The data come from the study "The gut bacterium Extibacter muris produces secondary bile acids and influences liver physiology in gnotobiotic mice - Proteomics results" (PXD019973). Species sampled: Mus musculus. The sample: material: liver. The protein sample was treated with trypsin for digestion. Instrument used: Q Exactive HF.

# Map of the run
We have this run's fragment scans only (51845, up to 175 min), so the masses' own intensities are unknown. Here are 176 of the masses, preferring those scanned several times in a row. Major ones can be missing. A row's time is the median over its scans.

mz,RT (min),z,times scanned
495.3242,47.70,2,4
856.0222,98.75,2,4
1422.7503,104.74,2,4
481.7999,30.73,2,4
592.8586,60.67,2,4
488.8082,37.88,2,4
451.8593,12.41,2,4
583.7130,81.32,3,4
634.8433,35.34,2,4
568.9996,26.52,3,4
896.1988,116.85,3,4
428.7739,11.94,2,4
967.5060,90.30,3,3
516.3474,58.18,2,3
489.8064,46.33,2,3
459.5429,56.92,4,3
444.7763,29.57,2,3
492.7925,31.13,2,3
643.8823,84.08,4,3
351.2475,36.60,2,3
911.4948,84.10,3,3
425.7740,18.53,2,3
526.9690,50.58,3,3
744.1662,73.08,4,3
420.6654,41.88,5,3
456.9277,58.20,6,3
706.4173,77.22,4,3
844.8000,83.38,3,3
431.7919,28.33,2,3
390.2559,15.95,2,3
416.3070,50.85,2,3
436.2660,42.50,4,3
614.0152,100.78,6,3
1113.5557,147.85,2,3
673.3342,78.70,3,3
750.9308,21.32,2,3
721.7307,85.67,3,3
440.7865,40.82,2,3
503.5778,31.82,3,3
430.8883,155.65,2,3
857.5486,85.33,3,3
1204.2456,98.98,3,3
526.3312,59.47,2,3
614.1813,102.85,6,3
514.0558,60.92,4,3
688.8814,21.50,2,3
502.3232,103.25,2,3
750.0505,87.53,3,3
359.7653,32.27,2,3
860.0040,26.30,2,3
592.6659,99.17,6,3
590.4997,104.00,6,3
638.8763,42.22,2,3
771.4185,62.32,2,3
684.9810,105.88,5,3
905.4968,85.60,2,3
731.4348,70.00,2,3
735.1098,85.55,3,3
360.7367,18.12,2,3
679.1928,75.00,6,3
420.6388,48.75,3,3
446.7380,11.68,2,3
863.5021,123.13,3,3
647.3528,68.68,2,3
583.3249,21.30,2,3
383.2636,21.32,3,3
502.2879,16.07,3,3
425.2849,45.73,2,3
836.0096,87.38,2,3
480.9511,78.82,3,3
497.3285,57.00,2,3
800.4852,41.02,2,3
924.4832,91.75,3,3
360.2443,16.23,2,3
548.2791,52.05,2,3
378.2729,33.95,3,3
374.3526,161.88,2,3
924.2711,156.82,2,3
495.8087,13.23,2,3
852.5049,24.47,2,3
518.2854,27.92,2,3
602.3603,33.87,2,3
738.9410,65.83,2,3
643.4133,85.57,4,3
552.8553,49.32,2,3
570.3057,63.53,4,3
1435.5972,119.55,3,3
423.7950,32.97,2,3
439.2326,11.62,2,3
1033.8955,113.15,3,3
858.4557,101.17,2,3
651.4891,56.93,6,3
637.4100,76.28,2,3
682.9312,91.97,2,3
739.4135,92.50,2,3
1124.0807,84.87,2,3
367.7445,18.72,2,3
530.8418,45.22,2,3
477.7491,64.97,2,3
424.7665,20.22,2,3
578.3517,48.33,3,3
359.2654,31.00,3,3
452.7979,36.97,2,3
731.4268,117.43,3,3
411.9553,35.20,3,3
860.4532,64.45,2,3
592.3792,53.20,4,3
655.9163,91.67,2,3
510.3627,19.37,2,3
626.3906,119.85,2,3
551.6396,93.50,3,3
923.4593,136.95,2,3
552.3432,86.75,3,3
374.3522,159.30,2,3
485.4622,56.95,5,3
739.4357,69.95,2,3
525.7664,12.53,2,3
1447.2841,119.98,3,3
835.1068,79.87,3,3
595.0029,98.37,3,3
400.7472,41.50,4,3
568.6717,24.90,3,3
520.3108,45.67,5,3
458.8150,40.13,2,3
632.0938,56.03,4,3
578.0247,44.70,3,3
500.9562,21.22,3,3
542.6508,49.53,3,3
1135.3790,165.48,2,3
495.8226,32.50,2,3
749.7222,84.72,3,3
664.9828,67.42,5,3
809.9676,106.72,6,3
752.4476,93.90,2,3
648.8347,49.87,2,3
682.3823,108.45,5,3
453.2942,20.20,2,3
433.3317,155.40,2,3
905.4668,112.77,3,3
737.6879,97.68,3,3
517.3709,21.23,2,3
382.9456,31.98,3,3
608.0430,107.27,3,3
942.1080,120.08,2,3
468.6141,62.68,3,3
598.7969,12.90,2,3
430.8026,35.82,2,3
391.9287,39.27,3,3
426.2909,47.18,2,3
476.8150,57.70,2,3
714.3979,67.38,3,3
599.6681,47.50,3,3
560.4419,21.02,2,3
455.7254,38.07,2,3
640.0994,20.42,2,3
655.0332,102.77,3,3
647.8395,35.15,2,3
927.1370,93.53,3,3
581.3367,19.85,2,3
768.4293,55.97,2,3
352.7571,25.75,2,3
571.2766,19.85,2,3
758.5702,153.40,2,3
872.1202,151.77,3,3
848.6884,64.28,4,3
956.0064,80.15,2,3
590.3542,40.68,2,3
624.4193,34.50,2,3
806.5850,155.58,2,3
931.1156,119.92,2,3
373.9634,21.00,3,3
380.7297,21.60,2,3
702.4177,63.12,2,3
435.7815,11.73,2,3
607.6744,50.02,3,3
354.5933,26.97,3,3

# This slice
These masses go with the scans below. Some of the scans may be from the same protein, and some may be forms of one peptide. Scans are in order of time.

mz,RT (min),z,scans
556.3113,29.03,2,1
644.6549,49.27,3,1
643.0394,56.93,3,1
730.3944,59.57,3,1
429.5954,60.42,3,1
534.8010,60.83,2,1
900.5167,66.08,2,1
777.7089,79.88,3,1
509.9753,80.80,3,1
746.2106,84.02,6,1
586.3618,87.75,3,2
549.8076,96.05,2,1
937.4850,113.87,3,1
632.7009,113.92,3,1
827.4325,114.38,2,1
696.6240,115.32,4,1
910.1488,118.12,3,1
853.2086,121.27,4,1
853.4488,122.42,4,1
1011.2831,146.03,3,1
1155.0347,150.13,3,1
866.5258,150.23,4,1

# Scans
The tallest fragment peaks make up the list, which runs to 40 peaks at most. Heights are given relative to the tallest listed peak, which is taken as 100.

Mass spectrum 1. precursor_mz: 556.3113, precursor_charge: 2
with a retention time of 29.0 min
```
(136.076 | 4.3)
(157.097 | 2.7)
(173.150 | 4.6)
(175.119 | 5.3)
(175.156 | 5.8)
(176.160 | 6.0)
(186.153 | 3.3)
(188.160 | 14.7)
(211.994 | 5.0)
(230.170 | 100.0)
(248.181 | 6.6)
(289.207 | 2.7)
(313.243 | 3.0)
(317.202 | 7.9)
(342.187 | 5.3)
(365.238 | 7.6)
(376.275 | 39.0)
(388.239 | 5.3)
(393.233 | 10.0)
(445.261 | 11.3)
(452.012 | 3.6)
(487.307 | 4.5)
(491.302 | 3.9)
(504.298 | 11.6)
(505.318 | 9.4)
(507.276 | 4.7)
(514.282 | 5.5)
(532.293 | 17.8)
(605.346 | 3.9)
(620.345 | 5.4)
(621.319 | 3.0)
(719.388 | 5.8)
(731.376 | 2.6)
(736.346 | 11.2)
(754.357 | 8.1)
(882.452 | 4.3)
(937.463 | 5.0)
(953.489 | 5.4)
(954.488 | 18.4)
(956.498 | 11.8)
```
Peak annotations: 376.275 is y1 +K(+229.16), 317.202 is b1 +(+229.16)-S, 736.346 is b6, 289.207 is a1, 230.170 is tag ion
Possible peptides:
- (+229.16)-SGSMSGK(+229.16) (85%)
From: Inter alpha-trypsin inhibitor, heavy chain 4 (Itih4, A6X935)

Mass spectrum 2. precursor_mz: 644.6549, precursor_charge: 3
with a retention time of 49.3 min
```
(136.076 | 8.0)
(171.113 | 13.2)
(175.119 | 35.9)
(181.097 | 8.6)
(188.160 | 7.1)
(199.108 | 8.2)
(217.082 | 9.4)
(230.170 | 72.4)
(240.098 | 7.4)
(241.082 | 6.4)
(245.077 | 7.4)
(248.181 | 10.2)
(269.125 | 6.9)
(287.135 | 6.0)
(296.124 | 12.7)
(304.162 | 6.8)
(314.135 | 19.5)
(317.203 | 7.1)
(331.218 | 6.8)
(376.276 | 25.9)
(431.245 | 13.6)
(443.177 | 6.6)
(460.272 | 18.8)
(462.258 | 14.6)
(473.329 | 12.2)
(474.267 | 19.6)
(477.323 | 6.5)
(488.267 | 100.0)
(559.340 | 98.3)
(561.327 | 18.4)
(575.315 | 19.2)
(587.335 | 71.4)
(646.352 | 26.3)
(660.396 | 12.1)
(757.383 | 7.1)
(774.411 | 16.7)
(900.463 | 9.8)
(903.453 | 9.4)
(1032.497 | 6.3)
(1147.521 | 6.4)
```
Peak annotations: 175.119 is y1 +R, 304.162 is y2 +E, 474.267 is y4 +GL, 575.315 is y5 +T, 646.352 is y6 +A, 774.411 is y7 +Q, 903.453 is y8 +E, 1032.497 is y9 +E, 1147.521 is y10 +D, 317.203 is b1 +(+229.16)-S, 431.245 is b3 +GG, 488.267 is b4 +G, 587.335 is b5 +V, 900.463 is b8 +PTD, 287.135 is y2-NH3, 757.383 is y7-NH3, 460.272 is a4, 559.340 is a5, 171.113 is int GL, 181.097 is int PT-H2O, 199.108 is int PT, 217.082 is int TD, 245.077 is int DE, 296.124 is int PTD-H2O, 314.135 is int PTD, 443.177 is int PTDE, 230.170 is tag ion
Possible peptides:
- (+229.16)-SGGGVPTDEEQATGLER (99%)
From: Cytochrome c oxidase subunit 5B, mitochondrial (Cox5b, P19536)

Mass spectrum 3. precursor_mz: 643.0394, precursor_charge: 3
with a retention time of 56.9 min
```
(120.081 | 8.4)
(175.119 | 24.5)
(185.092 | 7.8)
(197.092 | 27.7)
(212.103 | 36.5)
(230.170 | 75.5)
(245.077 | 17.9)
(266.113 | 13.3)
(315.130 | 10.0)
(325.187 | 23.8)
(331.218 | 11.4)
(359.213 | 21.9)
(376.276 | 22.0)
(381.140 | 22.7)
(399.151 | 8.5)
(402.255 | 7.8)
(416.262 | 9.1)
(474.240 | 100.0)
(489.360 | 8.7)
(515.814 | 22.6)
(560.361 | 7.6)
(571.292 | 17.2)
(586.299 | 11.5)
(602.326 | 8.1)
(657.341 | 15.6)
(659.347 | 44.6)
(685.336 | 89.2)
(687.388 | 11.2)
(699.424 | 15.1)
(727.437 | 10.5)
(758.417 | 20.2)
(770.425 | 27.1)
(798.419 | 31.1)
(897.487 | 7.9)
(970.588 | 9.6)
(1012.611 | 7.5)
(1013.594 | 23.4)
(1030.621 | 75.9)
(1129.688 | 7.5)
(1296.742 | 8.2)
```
Peak annotations: 175.119 is y1 +R, 1030.621 is y7, 515.814 is y7++, 1129.688 is y8 +V, 727.437 is y11++ +PNL, 359.213 is b1 +(+229.16)-E, 474.240 is b2 +D, 571.292 is b3 +P, 685.336 is b4 +N, 798.419 is b5 +L, 897.487 is b6 +V, 1012.611 is y7-H2O, 1013.594 is y7-NH3, 331.218 is a1, 657.341 is a4, 770.425 is a5, 185.092 is int PS, 212.103 is int PN, 325.187 is int PNL, 230.170 is tag ion
Possible peptides:
- (+229.16)-EDPNLVPSISNK(+229.16)R (99%)
From: Cytochrome c oxidase subunit 5B, mitochondrial (Cox5b, P19536)

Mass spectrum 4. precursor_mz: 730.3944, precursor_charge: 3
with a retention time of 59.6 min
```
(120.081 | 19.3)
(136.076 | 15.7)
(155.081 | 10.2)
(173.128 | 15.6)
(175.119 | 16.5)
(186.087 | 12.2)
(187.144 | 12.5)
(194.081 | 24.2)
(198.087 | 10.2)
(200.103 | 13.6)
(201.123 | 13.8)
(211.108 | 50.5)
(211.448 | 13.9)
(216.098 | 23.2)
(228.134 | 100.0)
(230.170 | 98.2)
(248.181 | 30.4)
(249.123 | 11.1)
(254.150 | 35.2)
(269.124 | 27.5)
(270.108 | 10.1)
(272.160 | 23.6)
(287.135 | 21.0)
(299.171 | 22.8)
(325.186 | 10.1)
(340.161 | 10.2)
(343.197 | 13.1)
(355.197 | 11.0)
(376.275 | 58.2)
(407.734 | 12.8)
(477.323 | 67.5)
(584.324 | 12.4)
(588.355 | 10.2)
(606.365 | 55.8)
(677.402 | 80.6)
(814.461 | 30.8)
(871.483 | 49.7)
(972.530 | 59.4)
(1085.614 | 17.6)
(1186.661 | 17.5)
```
Peak annotations: 376.275 is y1 +K(+229.16), 477.323 is y2 +T, 606.365 is y3 +E, 677.402 is y4 +A, 814.461 is y5 +H, 407.734 is y5++, 871.483 is y6 +G, 972.530 is y7 +T, 1085.614 is y8 +I, 1186.661 is y9 +T, 228.134 is b2 +VQ, 299.171 is b3 +A, 588.355 is y3-H2O, 211.108 is b2-NH3, 173.128 is int SL-CO, 186.087 is int AN, 198.087 is int NT-H2O, 200.103 is int QA, 201.123 is int SL, 216.098 is int NT, 249.123 is int TF, 254.150 is int ASL-H2O, 269.124 is int QAS-H2O, 272.160 is int ASL, 287.135 is int QAS, 343.197 is int ASLA, 120.081 is imm. F, 230.170 is tag ion
Possible peptides:
- VQASLAANTFTITGHAETK(+229.16) (99%)
From: Transcription factor BTF3 (Btf3, Q64152)

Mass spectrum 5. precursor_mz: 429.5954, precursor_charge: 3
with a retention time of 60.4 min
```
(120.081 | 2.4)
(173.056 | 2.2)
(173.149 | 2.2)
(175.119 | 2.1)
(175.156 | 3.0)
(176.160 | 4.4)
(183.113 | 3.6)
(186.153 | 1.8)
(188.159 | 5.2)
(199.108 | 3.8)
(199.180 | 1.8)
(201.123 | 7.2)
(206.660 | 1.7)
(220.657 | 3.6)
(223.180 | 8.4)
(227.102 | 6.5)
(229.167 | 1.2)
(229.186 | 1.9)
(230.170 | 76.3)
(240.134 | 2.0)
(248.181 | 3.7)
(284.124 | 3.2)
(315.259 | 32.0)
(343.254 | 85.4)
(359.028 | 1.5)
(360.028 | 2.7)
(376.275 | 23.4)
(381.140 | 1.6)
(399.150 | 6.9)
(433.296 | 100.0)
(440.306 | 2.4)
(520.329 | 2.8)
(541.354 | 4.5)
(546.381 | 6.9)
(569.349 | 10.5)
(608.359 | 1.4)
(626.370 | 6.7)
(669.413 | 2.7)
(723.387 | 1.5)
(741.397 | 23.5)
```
Peak annotations: 376.275 is y1 +K(+229.16), 433.296 is y2 +G, 546.381 is y3 +L, 343.254 is b1 +(+229.16)-L, 440.306 is b2 +P, 569.349 is b3 +E, 626.370 is b4 +G, 741.397 is b5 +D, 608.359 is b4-H2O, 723.387 is b5-H2O, 315.259 is a1, 541.354 is a3, 173.056 is int GD, 199.108 is int PE-CO, 227.102 is int PE, 284.124 is int PEG, 399.150 is int PEGD, 230.170 is tag ion
Possible peptides:
- (+229.16)-LPEGDLGK(+229.16) (99%)
From: Eukaryotic translation initiation factor 5A-1 (Eif5a, P63242)

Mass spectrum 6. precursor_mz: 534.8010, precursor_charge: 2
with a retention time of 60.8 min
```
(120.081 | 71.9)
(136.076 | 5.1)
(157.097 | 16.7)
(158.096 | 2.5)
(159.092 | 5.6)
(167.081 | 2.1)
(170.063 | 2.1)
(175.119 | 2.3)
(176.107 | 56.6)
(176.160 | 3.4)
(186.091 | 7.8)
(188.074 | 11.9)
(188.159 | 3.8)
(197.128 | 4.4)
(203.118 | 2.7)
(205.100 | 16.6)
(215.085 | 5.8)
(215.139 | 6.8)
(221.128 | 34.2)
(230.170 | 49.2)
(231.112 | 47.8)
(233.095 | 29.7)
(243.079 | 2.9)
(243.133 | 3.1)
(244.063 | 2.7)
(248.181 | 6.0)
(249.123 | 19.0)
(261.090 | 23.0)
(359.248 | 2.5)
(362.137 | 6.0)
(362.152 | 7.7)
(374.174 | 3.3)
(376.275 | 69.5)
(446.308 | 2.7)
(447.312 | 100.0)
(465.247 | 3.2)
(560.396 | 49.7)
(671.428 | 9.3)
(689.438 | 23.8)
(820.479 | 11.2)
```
Peak annotations: 376.275 is y1 +K(+229.16), 447.312 is y2 +A, 560.396 is y3 +L, 689.438 is y4 +E, 820.479 is y5 +M, 249.123 is b2 +FT, 359.248 is y1-NH3, 671.428 is y4-H2O, 231.112 is b2-H2O, 362.152 is b3-H2O, 221.128 is a2, 205.100 is int TM-CO, 215.085 is int TM-H2O, 215.139 is int EL-CO, 233.095 is int TM, 243.079 is int ME-H2O, 243.133 is int EL, 261.090 is int ME, 362.137 is int TME, 374.174 is int MEL, 120.081 is imm. F, 230.170 is tag ion
Possible peptides:
- FTMELAK(+229.16) (99%)
From: Glutamate dehydrogenase 1, mitochondrial (Glud1, P26443)

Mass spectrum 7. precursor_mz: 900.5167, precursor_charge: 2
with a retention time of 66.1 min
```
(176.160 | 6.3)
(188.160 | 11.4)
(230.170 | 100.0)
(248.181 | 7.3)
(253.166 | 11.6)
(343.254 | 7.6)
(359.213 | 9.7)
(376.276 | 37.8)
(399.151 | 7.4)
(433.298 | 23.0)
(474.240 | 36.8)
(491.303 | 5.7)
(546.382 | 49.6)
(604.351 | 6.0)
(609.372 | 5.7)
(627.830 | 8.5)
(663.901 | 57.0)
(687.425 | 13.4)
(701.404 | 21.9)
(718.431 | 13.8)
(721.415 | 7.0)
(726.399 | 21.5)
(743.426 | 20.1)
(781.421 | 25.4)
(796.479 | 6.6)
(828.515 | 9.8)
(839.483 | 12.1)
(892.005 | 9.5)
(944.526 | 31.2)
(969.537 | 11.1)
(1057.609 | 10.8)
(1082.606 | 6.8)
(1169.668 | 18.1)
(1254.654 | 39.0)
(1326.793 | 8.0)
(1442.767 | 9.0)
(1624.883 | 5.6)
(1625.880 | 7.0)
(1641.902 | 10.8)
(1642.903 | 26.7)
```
Relative to scan 5, this peptide measures about 513.25 Da heavier. Shared peaks include that scan's y1, y2 and y3. Moved by the same mass: scan 5's b3 to 1082.606 (b7 here), b5 to 1254.654 (b9 here).
Peak annotations: 376.276 is y1 +K(+229.16), 433.298 is y2 +G, 546.382 is y3 +L, 718.431 is y5 +GD, 944.526 is y7 +PE, 1057.609 is y8 +L, 1326.793 is y10 +LR, 663.901 is y10++, 721.415 is y11++ +D, 359.213 is b1 +(+229.16)-E, 474.240 is b2 +D, 743.426 is b4 +LR, 1082.606 is b7 +LPE, 1254.654 is b9 +GD, 627.830 is b9++, 701.404 is y5-NH3, 726.399 is b4-NH3, 839.483 is b5-NH3, 892.005 is parent-NH3++, 399.151 is int PEGD, 230.170 is tag ion
Possible peptides:
- (+229.16)-EDLRLPEGDLGK(+229.16) (99%)
From: Eukaryotic translation initiation factor 5A-1 (Eif5a, P63242)

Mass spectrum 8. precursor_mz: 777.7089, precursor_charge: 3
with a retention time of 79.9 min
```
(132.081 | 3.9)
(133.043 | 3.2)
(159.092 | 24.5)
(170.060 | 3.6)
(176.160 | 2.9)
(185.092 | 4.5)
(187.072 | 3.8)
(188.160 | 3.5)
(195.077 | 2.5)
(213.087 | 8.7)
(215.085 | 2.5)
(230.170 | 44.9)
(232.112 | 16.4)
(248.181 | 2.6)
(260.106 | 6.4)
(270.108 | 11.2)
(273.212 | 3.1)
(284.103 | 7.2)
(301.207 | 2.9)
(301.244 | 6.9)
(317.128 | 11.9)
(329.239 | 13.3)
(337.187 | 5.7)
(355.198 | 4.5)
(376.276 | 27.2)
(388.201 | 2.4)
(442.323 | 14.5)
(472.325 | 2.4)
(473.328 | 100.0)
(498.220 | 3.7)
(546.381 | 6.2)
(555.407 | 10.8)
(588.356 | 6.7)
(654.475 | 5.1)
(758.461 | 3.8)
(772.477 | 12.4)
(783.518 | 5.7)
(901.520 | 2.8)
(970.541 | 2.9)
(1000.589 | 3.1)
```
Peak annotations: 376.276 is y1 +K(+229.16), 473.328 is y2 +P, 588.356 is y3 +D, 758.461 is y5 +GI, 970.541 is y7 +PD, 260.106 is b2 +C(+57.02)V, 317.128 is b3 +G, 133.043 is a1, 232.112 is a2, 185.092 is int PD-CO, 187.072 is int GE, 213.087 is int PD, 270.108 is int PDG, 498.220 is int PDGID, 159.092 is imm. W, 230.170 is tag ion
Possible peptides:
- C(+57.02)VGVGESDGSIWNPDGIDPK(+229.16) (90%)
From: Glutamate dehydrogenase 1, mitochondrial (Glud1, P26443)

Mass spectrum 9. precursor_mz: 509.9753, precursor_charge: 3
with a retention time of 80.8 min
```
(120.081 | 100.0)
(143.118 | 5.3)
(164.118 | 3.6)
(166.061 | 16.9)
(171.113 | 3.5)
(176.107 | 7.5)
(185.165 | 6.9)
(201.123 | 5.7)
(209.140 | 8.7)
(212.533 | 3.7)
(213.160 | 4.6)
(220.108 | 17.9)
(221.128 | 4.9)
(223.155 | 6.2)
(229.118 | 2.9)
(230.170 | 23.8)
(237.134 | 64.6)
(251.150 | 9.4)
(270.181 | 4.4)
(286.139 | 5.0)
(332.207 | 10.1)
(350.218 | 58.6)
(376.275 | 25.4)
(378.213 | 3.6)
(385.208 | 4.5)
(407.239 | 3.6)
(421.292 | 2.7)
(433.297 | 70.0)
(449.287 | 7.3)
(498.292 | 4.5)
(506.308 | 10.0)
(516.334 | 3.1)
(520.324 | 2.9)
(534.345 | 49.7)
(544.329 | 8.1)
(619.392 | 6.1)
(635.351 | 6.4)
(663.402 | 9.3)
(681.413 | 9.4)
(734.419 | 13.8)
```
Peak annotations: 376.275 is y1 +K(+229.16), 433.297 is y2 +G, 534.345 is y3 +T, 681.413 is y4 +F, 237.134 is b2 +VH, 350.218 is b3 +L, 449.287 is b4 +V, 506.308 is b5 +G, 619.392 is b6 +I, 734.419 is b7 +D, 516.334 is y3-H2O, 663.402 is y4-H2O, 332.207 is b3-H2O, 209.140 is a2, 421.292 is a4, 143.118 is int GI-CO, 171.113 is int GI, 185.165 is int LV-CO, 201.123 is int ID-CO, 213.160 is int LV, 223.155 is int HL-CO, 229.118 is int ID, 251.150 is int HL, 270.181 is int LVG, 286.139 is int GID, 385.208 is int VGID, 407.239 is int HLVG, 120.081 is imm. F, 230.170 is tag ion
Possible peptides:
- VHLVGIDIFTGK(+229.16) (99%)
From: Eukaryotic translation initiation factor 5A-1 (Eif5a, P63242) (or a close relative)

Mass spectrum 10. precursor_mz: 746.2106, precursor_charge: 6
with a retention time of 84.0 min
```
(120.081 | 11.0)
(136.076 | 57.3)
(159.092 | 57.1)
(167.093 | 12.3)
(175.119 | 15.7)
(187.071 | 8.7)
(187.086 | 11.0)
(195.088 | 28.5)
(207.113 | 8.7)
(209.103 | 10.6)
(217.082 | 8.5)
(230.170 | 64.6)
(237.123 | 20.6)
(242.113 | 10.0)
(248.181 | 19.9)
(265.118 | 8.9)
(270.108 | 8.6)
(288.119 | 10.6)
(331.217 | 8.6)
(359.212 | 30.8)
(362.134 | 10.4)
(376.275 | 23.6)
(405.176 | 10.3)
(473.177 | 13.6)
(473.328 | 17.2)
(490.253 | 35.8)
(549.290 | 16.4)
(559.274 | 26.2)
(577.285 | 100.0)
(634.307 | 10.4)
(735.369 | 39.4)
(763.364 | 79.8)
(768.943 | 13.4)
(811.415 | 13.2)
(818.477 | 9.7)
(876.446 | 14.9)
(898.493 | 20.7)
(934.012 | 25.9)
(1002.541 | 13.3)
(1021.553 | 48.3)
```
Peak annotations: 175.119 is y1 +R, 811.415 is y8, 1021.553 is y10 +PI, 768.943 is y13++ +TGK(+229.16), 818.477 is y14++ +V, 898.493 is y15++ +C(+57.02), 934.012 is y16++ +A, 1002.541 is y17++ +H, 359.212 is b1 +(+229.16)-E, 490.253 is b2 +M, 577.285 is b3 +S, 763.364 is b4 +W, 876.446 is b5 +I, 559.274 is b3-H2O, 331.217 is a1, 549.290 is a3, 735.369 is a4, 167.093 is int GH-CO, 187.071 is int AD, 195.088 is int GH, 209.103 is int AH, 217.082 is int DT, 237.123 is int TY-CO, 265.118 is int TY, 270.108 is int ADT-H2O, 288.119 is int ADT, 473.177 is int GHYD, 136.076 is imm. Y, 159.092 is imm. W, 230.170 is tag ion
Possible peptides:
- (+229.16)-EMSWIADTYASTIGHYDINAHAC(+57.02)VTGK(+229.16)PISQGGIHGR (90%)
From: Glutamate dehydrogenase 1, mitochondrial (Glud1, P26443)

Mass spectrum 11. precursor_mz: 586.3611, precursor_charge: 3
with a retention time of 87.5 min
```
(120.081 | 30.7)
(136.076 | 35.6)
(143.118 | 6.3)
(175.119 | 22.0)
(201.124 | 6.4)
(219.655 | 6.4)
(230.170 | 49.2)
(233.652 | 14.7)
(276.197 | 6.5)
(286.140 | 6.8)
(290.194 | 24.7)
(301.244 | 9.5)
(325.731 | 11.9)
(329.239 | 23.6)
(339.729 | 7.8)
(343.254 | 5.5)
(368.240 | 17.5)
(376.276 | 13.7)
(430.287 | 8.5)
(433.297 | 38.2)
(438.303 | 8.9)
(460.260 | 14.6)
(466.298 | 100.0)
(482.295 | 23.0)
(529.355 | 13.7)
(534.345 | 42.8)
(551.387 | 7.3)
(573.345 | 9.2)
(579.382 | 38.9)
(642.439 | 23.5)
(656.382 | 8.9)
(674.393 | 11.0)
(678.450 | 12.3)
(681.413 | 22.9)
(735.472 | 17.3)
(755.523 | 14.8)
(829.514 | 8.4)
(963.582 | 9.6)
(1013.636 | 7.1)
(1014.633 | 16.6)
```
Against scan 9, this peptide measures about 229.16 Da heavier. Recurring here: scan 9's y1, y2, y3 and y4. Moved by the same mass: that scan's b2 to 466.298, b3 to 579.382, b4 to 678.450, b5 to 735.472, b7 to 963.582.
Peak annotations: 376.276 is y1 +K(+229.16), 433.297 is y2 +G, 534.345 is y3 +T, 681.413 is y4 +F, 329.239 is b1 +(+229.16)-V, 466.298 is b2 +H, 233.652 is b2++, 579.382 is b3 +L, 290.194 is b3++, 678.450 is b4 +V, 339.729 is b4++, 735.472 is b5 +G, 368.240 is b5++, 963.582 is b7 +ID, 482.295 is b7++, 301.244 is a1, 438.303 is a2, 551.387 is a3, 286.140 is int GID, 120.081 is imm. F, 230.170 is tag ion
Possible peptides:
- (+229.16)-VHLVGIDIFTGK(+229.16) (99%)
From: Eukaryotic translation initiation factor 5A-1 (Eif5a, P63242) (or a close relative)
Probable second peptide in the scan: (+229.16)-LSVLLLER, charge 2, m/z 586.39; its peaks: 175.119 is y1, 430.287 is b2, 529.355 is b3, 642.439 is b4, 755.523 is b5, 829.514 is y7

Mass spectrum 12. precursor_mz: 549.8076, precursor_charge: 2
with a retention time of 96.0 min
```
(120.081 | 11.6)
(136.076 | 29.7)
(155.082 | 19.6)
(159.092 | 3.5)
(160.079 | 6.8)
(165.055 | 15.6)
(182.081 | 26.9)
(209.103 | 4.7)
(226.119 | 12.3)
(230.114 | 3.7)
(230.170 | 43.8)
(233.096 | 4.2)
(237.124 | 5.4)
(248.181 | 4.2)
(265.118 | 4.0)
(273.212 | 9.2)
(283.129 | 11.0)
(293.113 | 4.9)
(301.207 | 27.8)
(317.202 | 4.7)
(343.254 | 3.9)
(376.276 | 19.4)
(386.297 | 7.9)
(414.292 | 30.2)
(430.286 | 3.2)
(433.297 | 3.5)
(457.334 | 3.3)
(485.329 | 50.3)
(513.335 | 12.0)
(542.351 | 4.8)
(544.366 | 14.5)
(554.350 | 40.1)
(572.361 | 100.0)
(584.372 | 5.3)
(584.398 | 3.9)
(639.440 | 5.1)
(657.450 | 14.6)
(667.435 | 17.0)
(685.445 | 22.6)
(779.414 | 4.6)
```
Peak annotations: 182.081 is y1 +Y, 283.129 is y2 +T, 301.207 is b1 +(+229.16)-A, 414.292 is b2 +L, 485.329 is b3 +A, 572.361 is b4 +S, 685.445 is b5 +L, 265.118 is y2-H2O, 554.350 is b4-H2O, 667.435 is b5-H2O, 273.212 is a1, 386.297 is a2, 457.334 is a3, 544.366 is a4, 657.450 is a5, 233.096 is int MT, 136.076 is imm. Y, 230.170 is tag ion
Possible peptides:
- (+229.16)-ALASLMTY (99%)
From: Glutamate dehydrogenase 1, mitochondrial (Glud1, P26443)

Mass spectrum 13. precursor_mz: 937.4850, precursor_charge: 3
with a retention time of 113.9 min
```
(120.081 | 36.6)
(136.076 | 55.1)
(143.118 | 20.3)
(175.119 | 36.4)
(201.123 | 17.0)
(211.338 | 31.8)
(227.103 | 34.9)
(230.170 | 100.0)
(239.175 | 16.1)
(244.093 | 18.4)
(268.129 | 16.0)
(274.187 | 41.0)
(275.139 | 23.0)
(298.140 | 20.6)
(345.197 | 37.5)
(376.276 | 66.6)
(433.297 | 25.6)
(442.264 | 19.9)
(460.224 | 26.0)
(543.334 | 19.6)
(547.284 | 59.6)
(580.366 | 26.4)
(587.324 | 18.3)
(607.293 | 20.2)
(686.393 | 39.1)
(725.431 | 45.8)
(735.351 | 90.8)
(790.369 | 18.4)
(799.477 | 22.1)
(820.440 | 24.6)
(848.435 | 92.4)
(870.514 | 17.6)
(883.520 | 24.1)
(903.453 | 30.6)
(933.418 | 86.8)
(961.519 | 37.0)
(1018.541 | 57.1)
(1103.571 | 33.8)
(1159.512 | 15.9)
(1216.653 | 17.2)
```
Peak annotations: 175.119 is y1 +R, 274.187 is y2 +V, 547.284 is y5 +SGE, 790.369 is y7 +QD, 903.453 is y8 +L, 1103.571 is y10 +SL, 1216.653 is y11 +L, 345.197 is b1 +(+229.16)-N(+0.98), 460.224 is b2 +D, 607.293 is b3 +F, 735.351 is b4 +Q, 848.435 is b5 +L, 961.519 is b6 +I, 1018.541 is b7 +G, 820.440 is a5, 201.123 is int LS, 244.093 is int QD, 442.264 is int SLLQ, 120.081 is imm. F, 136.076 is imm. Y, 230.170 is tag ion
Possible peptides:
- (+229.16)-N(+0.98)DFQLIGIQDGYLSLLQDSGEVR (99%)
From: Eukaryotic translation initiation factor 5A-1 (Eif5a, P63242)

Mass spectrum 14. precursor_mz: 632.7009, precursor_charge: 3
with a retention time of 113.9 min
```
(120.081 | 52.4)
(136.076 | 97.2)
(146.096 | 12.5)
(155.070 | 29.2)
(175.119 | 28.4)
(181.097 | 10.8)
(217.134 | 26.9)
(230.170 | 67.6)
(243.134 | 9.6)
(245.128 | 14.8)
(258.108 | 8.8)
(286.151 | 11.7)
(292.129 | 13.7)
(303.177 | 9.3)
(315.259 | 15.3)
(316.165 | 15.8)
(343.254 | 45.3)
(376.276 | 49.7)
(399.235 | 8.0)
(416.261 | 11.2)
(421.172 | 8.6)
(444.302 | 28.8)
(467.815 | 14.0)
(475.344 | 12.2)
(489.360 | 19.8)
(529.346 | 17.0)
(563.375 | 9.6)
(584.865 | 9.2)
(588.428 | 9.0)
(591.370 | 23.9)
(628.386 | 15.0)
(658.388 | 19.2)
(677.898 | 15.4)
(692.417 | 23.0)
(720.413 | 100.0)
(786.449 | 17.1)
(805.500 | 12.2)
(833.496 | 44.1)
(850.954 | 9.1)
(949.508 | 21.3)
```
Peak annotations: 175.119 is y1 +R, 303.177 is y2 +Q, 416.261 is y3 +L, 529.346 is y4 +L, 658.388 is y5 +E, 786.449 is y6 +Q, 949.508 is y7 +Y, 343.254 is b1 +(+229.16)-I, 444.302 is b2 +T, 591.370 is b3 +F, 720.413 is b4 +E, 833.496 is b5 +L, 286.151 is y2-NH3, 399.235 is y3-NH3, 315.259 is a1, 563.375 is a3, 692.417 is a4, 805.500 is a5, 243.134 is int EL, 258.108 is int QE, 292.129 is int YQ, 421.172 is int YQE, 120.081 is imm. F, 136.076 is imm. Y, 230.170 is tag ion
Possible peptides:
- (+229.16)-ITFELIYQELLQR picked at isotope +1 (99%)
From: Inter alpha-trypsin inhibitor, heavy chain 4 (Itih4, A6X935)

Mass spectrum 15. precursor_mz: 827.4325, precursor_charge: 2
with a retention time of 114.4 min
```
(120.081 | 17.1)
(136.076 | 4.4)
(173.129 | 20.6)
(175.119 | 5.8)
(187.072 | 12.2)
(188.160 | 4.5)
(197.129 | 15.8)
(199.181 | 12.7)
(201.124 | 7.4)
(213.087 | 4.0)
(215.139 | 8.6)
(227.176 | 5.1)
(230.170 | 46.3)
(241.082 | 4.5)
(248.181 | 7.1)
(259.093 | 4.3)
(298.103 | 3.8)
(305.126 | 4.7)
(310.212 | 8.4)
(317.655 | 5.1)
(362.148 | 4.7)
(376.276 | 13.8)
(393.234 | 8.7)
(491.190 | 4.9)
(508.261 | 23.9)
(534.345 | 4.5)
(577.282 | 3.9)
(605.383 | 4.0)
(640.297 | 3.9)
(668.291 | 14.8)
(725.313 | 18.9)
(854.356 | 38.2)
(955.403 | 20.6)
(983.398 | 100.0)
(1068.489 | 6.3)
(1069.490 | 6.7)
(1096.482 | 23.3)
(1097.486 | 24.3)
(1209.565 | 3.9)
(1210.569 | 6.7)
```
Peak annotations: 393.234 is b1 +(+229.16)-Y, 508.261 is b2 +D, 668.291 is b3 +C(+57.02), 725.313 is b4 +G, 854.356 is b5 +E, 983.398 is b6 +E, 1096.482 is b7 +I, 1209.565 is b8 +L, 640.297 is a3, 955.403 is a6, 1068.489 is a7, 173.129 is int TV-CO, 187.072 is int GE, 197.129 is int IT-H2O, 199.181 is int IL-CO, 201.124 is int TV, 215.139 is int IT, 227.176 is int IL, 241.082 is int EE-H2O, 259.093 is int EE, 136.076 is imm. Y, 230.170 is tag ion, 1069.490 is a7 isotope, 1097.486 is b7 isotope
Possible peptides:
- (+229.16)-YDC(+57.02)GEEILITVL (99%)
From: Eukaryotic translation initiation factor 5A-1 (Eif5a, P63242)

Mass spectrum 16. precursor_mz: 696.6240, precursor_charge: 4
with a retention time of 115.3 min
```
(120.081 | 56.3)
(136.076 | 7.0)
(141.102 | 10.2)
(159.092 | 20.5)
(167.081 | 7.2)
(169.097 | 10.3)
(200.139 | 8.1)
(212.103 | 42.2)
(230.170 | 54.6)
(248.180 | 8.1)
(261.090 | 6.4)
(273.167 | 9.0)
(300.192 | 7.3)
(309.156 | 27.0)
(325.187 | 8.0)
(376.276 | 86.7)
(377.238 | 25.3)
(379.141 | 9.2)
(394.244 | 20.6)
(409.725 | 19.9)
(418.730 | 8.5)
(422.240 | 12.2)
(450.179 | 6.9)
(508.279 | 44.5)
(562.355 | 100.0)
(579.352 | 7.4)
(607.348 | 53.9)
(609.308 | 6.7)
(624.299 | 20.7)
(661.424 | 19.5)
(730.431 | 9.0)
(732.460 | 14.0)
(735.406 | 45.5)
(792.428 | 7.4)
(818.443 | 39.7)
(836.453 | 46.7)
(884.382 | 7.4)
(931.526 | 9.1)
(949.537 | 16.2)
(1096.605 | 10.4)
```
Peak annotations: 376.276 is y1 +K(+229.16), 562.355 is y2 +W, 661.424 is y3 +V, 732.460 is y4 +A, 377.238 is b1 +(+229.16)-F, 508.279 is b2 +M, 607.348 is b3 +V, 735.406 is b4 +Q, 836.453 is b5 +T, 949.537 is b6 +I, 1096.605 is b7 +F, 273.167 is y2-NH3++, 818.443 is b5-H2O, 931.526 is b6-H2O, 579.352 is a3, 141.102 is int AP-CO, 169.097 is int AP, 212.103 is int PN, 261.090 is int ME, 309.156 is int PPN, 325.187 is int PNI, 422.240 is int PPNI, 624.299 is int PPNISD, 120.081 is imm. F, 159.092 is imm. W, 230.170 is tag ion
Possible peptides:
- (+229.16)-FMVQTIFAPPNISDMEAVWK(+229.16) picked at isotope +1 (95%)
From: Vesicle-associated membrane protein-associated protein A (Vapa, Q9WV55)

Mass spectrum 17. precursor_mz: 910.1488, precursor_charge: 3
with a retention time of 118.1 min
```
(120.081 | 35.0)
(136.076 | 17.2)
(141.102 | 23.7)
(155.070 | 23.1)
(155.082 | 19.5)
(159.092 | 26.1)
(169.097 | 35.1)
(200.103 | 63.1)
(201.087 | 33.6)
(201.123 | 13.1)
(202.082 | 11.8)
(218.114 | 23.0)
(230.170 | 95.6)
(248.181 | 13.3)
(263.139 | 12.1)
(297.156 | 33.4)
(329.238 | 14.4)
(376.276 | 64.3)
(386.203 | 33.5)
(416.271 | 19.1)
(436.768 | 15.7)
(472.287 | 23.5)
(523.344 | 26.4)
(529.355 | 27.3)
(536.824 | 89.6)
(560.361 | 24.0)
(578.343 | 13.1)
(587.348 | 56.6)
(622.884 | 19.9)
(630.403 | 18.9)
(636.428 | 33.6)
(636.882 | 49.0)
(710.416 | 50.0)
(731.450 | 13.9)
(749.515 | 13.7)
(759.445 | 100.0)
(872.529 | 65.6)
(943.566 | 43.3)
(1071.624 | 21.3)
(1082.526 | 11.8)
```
Peak annotations: 218.114 is y2 +QA, 386.203 is y4 +PA, 329.238 is b1 +(+229.16)-V, 416.271 is b2 +S, 529.355 is b3 +I, 630.403 is b4 +T, 759.445 is b5 +E, 872.529 is b6 +L, 943.566 is b7 +A, 1071.624 is b8 +Q, 200.103 is y2-H2O, 201.087 is y2-NH3, 731.450 is a5, 297.156 is int PAQ, 159.092 is imm. W, 230.170 is tag ion
Possible peptides:
- (+229.16)-VSITELAQASNSLISWGQDLPAQA (90%)
From: DDRGK domain-containing protein 1 (Ddrgk1, Q80WW9)

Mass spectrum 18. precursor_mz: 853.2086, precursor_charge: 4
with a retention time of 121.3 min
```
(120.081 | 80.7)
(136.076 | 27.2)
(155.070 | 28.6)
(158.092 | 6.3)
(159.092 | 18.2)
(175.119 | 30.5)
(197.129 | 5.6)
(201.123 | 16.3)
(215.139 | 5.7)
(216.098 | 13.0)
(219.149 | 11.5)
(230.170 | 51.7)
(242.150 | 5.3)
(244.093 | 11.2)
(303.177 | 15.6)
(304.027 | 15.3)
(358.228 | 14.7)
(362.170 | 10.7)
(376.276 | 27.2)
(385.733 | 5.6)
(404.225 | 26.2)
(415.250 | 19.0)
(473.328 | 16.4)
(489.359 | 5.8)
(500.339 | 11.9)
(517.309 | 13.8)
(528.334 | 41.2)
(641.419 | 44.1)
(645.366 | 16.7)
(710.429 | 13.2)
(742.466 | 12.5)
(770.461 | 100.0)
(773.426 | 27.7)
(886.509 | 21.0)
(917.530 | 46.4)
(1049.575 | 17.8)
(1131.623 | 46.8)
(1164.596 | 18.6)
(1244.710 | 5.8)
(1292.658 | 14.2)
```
Peak annotations: 175.119 is y1 +R, 303.177 is y3 +GA, 404.225 is y4 +T, 517.309 is y5 +L, 645.366 is y6 +Q, 773.426 is y7 +Q, 886.509 is y8 +L, 1049.575 is y9 +Y, 1164.596 is y10 +D, 1292.658 is y11 +Q, 358.228 is b1 +(+229.16)-Q, 415.250 is b2 +G, 528.334 is b3 +L, 641.419 is b4 +L, 770.461 is b5 +E, 917.530 is b6 +F, 1131.623 is b8 +VD, 1244.710 is b9 +I, 158.092 is y1-NH3, 500.339 is a3, 742.466 is a5, 197.129 is int IT-H2O, 215.139 is int IT, 216.098 is int TN, 242.150 is int IQ, 244.093 is int QD, 362.170 is int FVD, 120.081 is imm. F, 136.076 is imm. Y, 230.170 is tag ion
Possible peptides:
- (+229.16)-QGLLEFVDITATNNTSAIQDYLQQLTGAR (90%)
From: Glutaredoxin-1 (Glrx, Q9QUH0)

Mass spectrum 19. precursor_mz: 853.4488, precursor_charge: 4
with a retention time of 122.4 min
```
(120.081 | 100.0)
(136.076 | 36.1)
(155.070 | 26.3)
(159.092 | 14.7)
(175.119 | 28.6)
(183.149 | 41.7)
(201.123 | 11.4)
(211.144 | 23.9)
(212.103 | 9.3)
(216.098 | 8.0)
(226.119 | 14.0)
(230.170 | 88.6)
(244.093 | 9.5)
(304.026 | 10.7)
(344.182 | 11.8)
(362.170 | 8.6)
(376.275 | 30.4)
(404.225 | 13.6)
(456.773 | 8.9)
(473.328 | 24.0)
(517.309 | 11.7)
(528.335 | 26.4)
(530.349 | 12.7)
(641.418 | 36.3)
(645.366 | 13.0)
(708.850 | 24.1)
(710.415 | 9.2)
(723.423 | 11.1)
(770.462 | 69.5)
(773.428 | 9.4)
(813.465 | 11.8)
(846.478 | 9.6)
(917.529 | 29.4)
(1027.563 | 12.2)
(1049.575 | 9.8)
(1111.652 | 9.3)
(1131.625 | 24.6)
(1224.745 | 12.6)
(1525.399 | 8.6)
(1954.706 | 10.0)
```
Peak annotations: 175.119 is y1 +R, 404.225 is y4 +TGA, 517.309 is y5 +L, 645.366 is y6 +Q, 773.428 is y7 +Q, 1049.575 is y9 +YL, 528.335 is b3 +(+229.16)-QGL, 641.418 is b4 +L, 770.462 is b5 +E, 917.529 is b6 +F, 1131.625 is b8 +VD, 216.098 is int TN, 244.093 is int QD, 362.170 is int FVD, 120.081 is imm. F, 136.076 is imm. Y, 230.170 is tag ion
Possible peptides:
- (+229.16)-QGLLEFVDITATNNTSAIQDYLQQLTGAR picked at isotope +1 (40%)
- (+229.16)-QGLLEFVDITATN(+0.98)NTSAIQDYLQQLTGAR (25%)
- (+229.16)-QGLLEFVDITATNN(+0.98)TSAIQDYLQQLTGAR (20%)
The 1 Da shift has two readings: isotope or deamidation.
From: Glutaredoxin-1 (Glrx, Q9QUH0)

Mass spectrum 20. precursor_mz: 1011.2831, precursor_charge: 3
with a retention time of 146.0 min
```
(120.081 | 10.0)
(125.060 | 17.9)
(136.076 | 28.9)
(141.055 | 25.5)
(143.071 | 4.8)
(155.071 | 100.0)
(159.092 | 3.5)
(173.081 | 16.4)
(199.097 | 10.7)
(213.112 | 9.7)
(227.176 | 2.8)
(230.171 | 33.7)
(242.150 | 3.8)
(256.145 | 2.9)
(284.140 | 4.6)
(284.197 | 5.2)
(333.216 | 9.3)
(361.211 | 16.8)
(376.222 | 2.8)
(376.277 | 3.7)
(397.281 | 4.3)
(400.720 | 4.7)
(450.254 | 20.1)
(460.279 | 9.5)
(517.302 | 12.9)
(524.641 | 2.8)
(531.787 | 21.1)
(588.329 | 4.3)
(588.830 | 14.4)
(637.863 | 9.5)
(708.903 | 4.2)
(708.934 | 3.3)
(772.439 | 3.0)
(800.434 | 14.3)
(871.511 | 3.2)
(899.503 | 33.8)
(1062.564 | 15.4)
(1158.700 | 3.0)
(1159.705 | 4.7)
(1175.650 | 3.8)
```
Peak annotations: 361.211 is b1 +(+229.16)-M, 460.279 is b2 +V, 517.302 is b3 +G, 800.434 is b5 +PW, 899.503 is b6 +V, 1062.564 is b7 +Y, 1175.650 is b8 +L, 1158.700 is y10-NH3, 333.216 is a1, 772.439 is a5, 871.511 is a6, 242.150 is int VAA, 284.197 is int LVA, 376.222 is int VYL, 397.281 is int AVLL, 120.081 is imm. F, 136.076 is imm. Y, 159.092 is imm. W, 230.171 is tag ion, 1159.705 is y10-NH3 isotope
Possible peptides:
- (+229.16)-MVGPWVYLVAAVLLIGLILFLTRSR picked at isotope +2 (90%)
From: DDRGK domain-containing protein 1 (Ddrgk1, Q80WW9)

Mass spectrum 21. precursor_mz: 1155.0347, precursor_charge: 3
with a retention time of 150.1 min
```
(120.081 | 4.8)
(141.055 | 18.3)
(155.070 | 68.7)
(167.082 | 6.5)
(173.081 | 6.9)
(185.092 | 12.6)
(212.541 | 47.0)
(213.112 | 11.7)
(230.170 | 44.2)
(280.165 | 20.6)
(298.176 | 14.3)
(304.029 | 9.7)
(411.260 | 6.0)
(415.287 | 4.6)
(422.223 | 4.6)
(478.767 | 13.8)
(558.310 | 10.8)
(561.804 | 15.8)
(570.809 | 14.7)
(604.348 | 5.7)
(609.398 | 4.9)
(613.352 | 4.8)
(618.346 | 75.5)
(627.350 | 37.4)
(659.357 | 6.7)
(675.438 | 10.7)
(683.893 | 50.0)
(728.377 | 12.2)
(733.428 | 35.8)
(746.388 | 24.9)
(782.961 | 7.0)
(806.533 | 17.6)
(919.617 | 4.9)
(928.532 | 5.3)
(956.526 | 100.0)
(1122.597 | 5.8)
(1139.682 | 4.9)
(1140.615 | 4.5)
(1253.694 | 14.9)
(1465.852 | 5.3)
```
Peak annotations: 806.533 is y5, 919.617 is y6 +L, 558.310 is b3 +(+229.16)-DNV, 659.357 is b4 +T, 746.388 is b5 +S, 956.526 is b7 +PL, 1140.615 is b9 +PS, 1253.694 is b10 +L, 1465.852 is b12 +LV, 728.377 is b5-H2O, 1122.597 is b9-H2O, 928.532 is a7, 280.165 is int SPL-H2O, 298.176 is int SPL, 411.260 is int LPSL, 609.398 is int PSLLVV, 675.438 is int FLGK(+229.16), 120.081 is imm. F, 230.170 is tag ion
Possible peptides:
- (+229.16)-DNVTSPLPSLLVVIAAIFIGFFLGK(+229.16)FIL (90%)
From: Vesicle-associated membrane protein-associated protein A (Vapa, Q9WV55)

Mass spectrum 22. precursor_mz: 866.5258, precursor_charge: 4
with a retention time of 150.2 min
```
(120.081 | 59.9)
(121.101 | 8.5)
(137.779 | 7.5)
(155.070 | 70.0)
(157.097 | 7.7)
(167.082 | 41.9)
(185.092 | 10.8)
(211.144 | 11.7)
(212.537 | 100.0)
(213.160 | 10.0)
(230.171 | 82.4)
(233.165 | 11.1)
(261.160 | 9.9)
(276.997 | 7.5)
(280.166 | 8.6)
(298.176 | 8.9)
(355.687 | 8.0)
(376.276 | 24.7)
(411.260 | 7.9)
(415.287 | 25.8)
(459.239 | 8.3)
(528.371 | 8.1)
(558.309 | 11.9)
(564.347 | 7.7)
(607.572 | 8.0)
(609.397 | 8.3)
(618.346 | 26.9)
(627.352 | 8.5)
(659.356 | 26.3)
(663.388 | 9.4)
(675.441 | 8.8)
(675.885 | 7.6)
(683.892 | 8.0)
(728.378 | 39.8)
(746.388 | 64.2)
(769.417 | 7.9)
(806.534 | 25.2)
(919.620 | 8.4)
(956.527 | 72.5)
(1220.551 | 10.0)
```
The same neutral mass as scan 21, in a different charge state and at about the same time. The peaks in common include scan 21's b3, b4, b5, b7, y5 and y6.
Peak annotations: 806.534 is y5, 919.620 is y6 +L, 459.239 is b2 +(+229.16)-DN, 558.309 is b3 +V, 659.356 is b4 +T, 746.388 is b5 +S, 956.527 is b7 +PL, 728.378 is b5-H2O, 280.166 is int SPL-H2O, 298.176 is int SPL, 411.260 is int LPSL, 528.371 is int LGK(+229.16), 609.397 is int PSLLVV, 675.441 is int FLGK(+229.16), 120.081 is imm. F, 230.171 is tag ion
Possible peptides:
- (+229.16)-DNVTSPLPSLLVVIAAIFIGFFLGK(+229.16)FIL (90%)
From: Vesicle-associated membrane protein-associated protein A (Vapa, Q9WV55)

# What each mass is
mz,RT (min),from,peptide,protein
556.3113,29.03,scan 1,(+229.16)-SGSMSGK(+229.16),Itih4
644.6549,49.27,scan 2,(+229.16)-SGGGVPTDEEQATGLER,Cox5b
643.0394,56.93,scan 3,(+229.16)-EDPNLVPSISNK(+229.16)R,Cox5b
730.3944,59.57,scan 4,VQASLAANTFTITGHAETK(+229.16),Btf3
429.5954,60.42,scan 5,(+229.16)-LPEGDLGK(+229.16),Eif5a
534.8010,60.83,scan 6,FTMELAK(+229.16),Glud1
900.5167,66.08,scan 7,(+229.16)-EDLRLPEGDLGK(+229.16),Eif5a
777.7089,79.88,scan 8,C(+57.02)VGVGESDGSIWNPDGIDPK(+229.16),Glud1
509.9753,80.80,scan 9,VHLVGIDIFTGK(+229.16),Eif5a (or a close relative)
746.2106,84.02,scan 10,(+229.16)-EMSWIADTYASTIGHYDINAHAC(+57.02)VTGK(+229.16)PISQGGIHGR,Glud1
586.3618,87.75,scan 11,(+229.16)-VHLVGIDIFTGK(+229.16),Eif5a (or a close relative)
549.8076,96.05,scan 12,(+229.16)-ALASLMTY,Glud1
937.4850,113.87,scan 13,(+229.16)-N(+0.98)DFQLIGIQDGYLSLLQDSGEVR,Eif5a
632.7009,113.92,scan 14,(+229.16)-ITFELIYQELLQR picked at isotope +1,Itih4
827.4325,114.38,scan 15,(+229.16)-YDC(+57.02)GEEILITVL,Eif5a
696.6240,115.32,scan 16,(+229.16)-FMVQTIFAPPNISDMEAVWK(+229.16) picked at isotope +1,Vapa
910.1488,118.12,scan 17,(+229.16)-VSITELAQASNSLISWGQDLPAQA,Ddrgk1
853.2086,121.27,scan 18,(+229.16)-QGLLEFVDITATNNTSAIQDYLQQLTGAR,Glrx
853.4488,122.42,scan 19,(+229.16)-QGLLEFVDITATNNTSAIQDYLQQLTGAR picked at isotope +1 (uncertain),Glrx
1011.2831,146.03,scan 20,(+229.16)-MVGPWVYLVAAVLLIGLILFLTRSR picked at isotope +2,Ddrgk1
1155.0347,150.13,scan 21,(+229.16)-DNVTSPLPSLLVVIAAIFIGFFLGK(+229.16)FIL,Vapa
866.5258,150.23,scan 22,(+229.16)-DNVTSPLPSLLVVIAAIFIGFFLGK(+229.16)FIL,Vapa

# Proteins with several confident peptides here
- Scans 1 and 14: 2 peptides of Inter alpha-trypsin inhibitor, heavy chain 4 (Itih4, A6X935). These scans cover residues 140-152 and 282-288 of its 942 residues.
- Scans 2 and 3: 2 peptides of Cytochrome c oxidase subunit 5B, mitochondrial (Cox5b, P19536). These scans cover residues 32-48 and 74-86 of its 128 residues.
- Scans 5, 7, 9, 11, 13 and 15: 5 peptides of Eukaryotic translation initiation factor 5A-1 (Eif5a, P63242). These scans cover residues 56-67, 87-121 and 127-138 of its 154 residues. 1 of the peptides could also come from a close relative.
- Scans 6, 8, 10 and 12: 4 peptides of Glutamate dehydrogenase 1, mitochondrial (Glud1, P26443). These scans cover residues 163-170, 205-211, 232-268 and 327-346 of its 558 residues.
- Scans 16, 21 and 22: 2 peptides of Vesicle-associated membrane protein-associated protein A (Vapa, Q9WV55). These scans cover residues 95-114 and 222-249 of its 249 residues.
- Scans 17 and 20: 2 peptides of DDRGK domain-containing protein 1 (Ddrgk1, Q80WW9). These scans cover residues 1-25 and 290-313 of its 315 residues.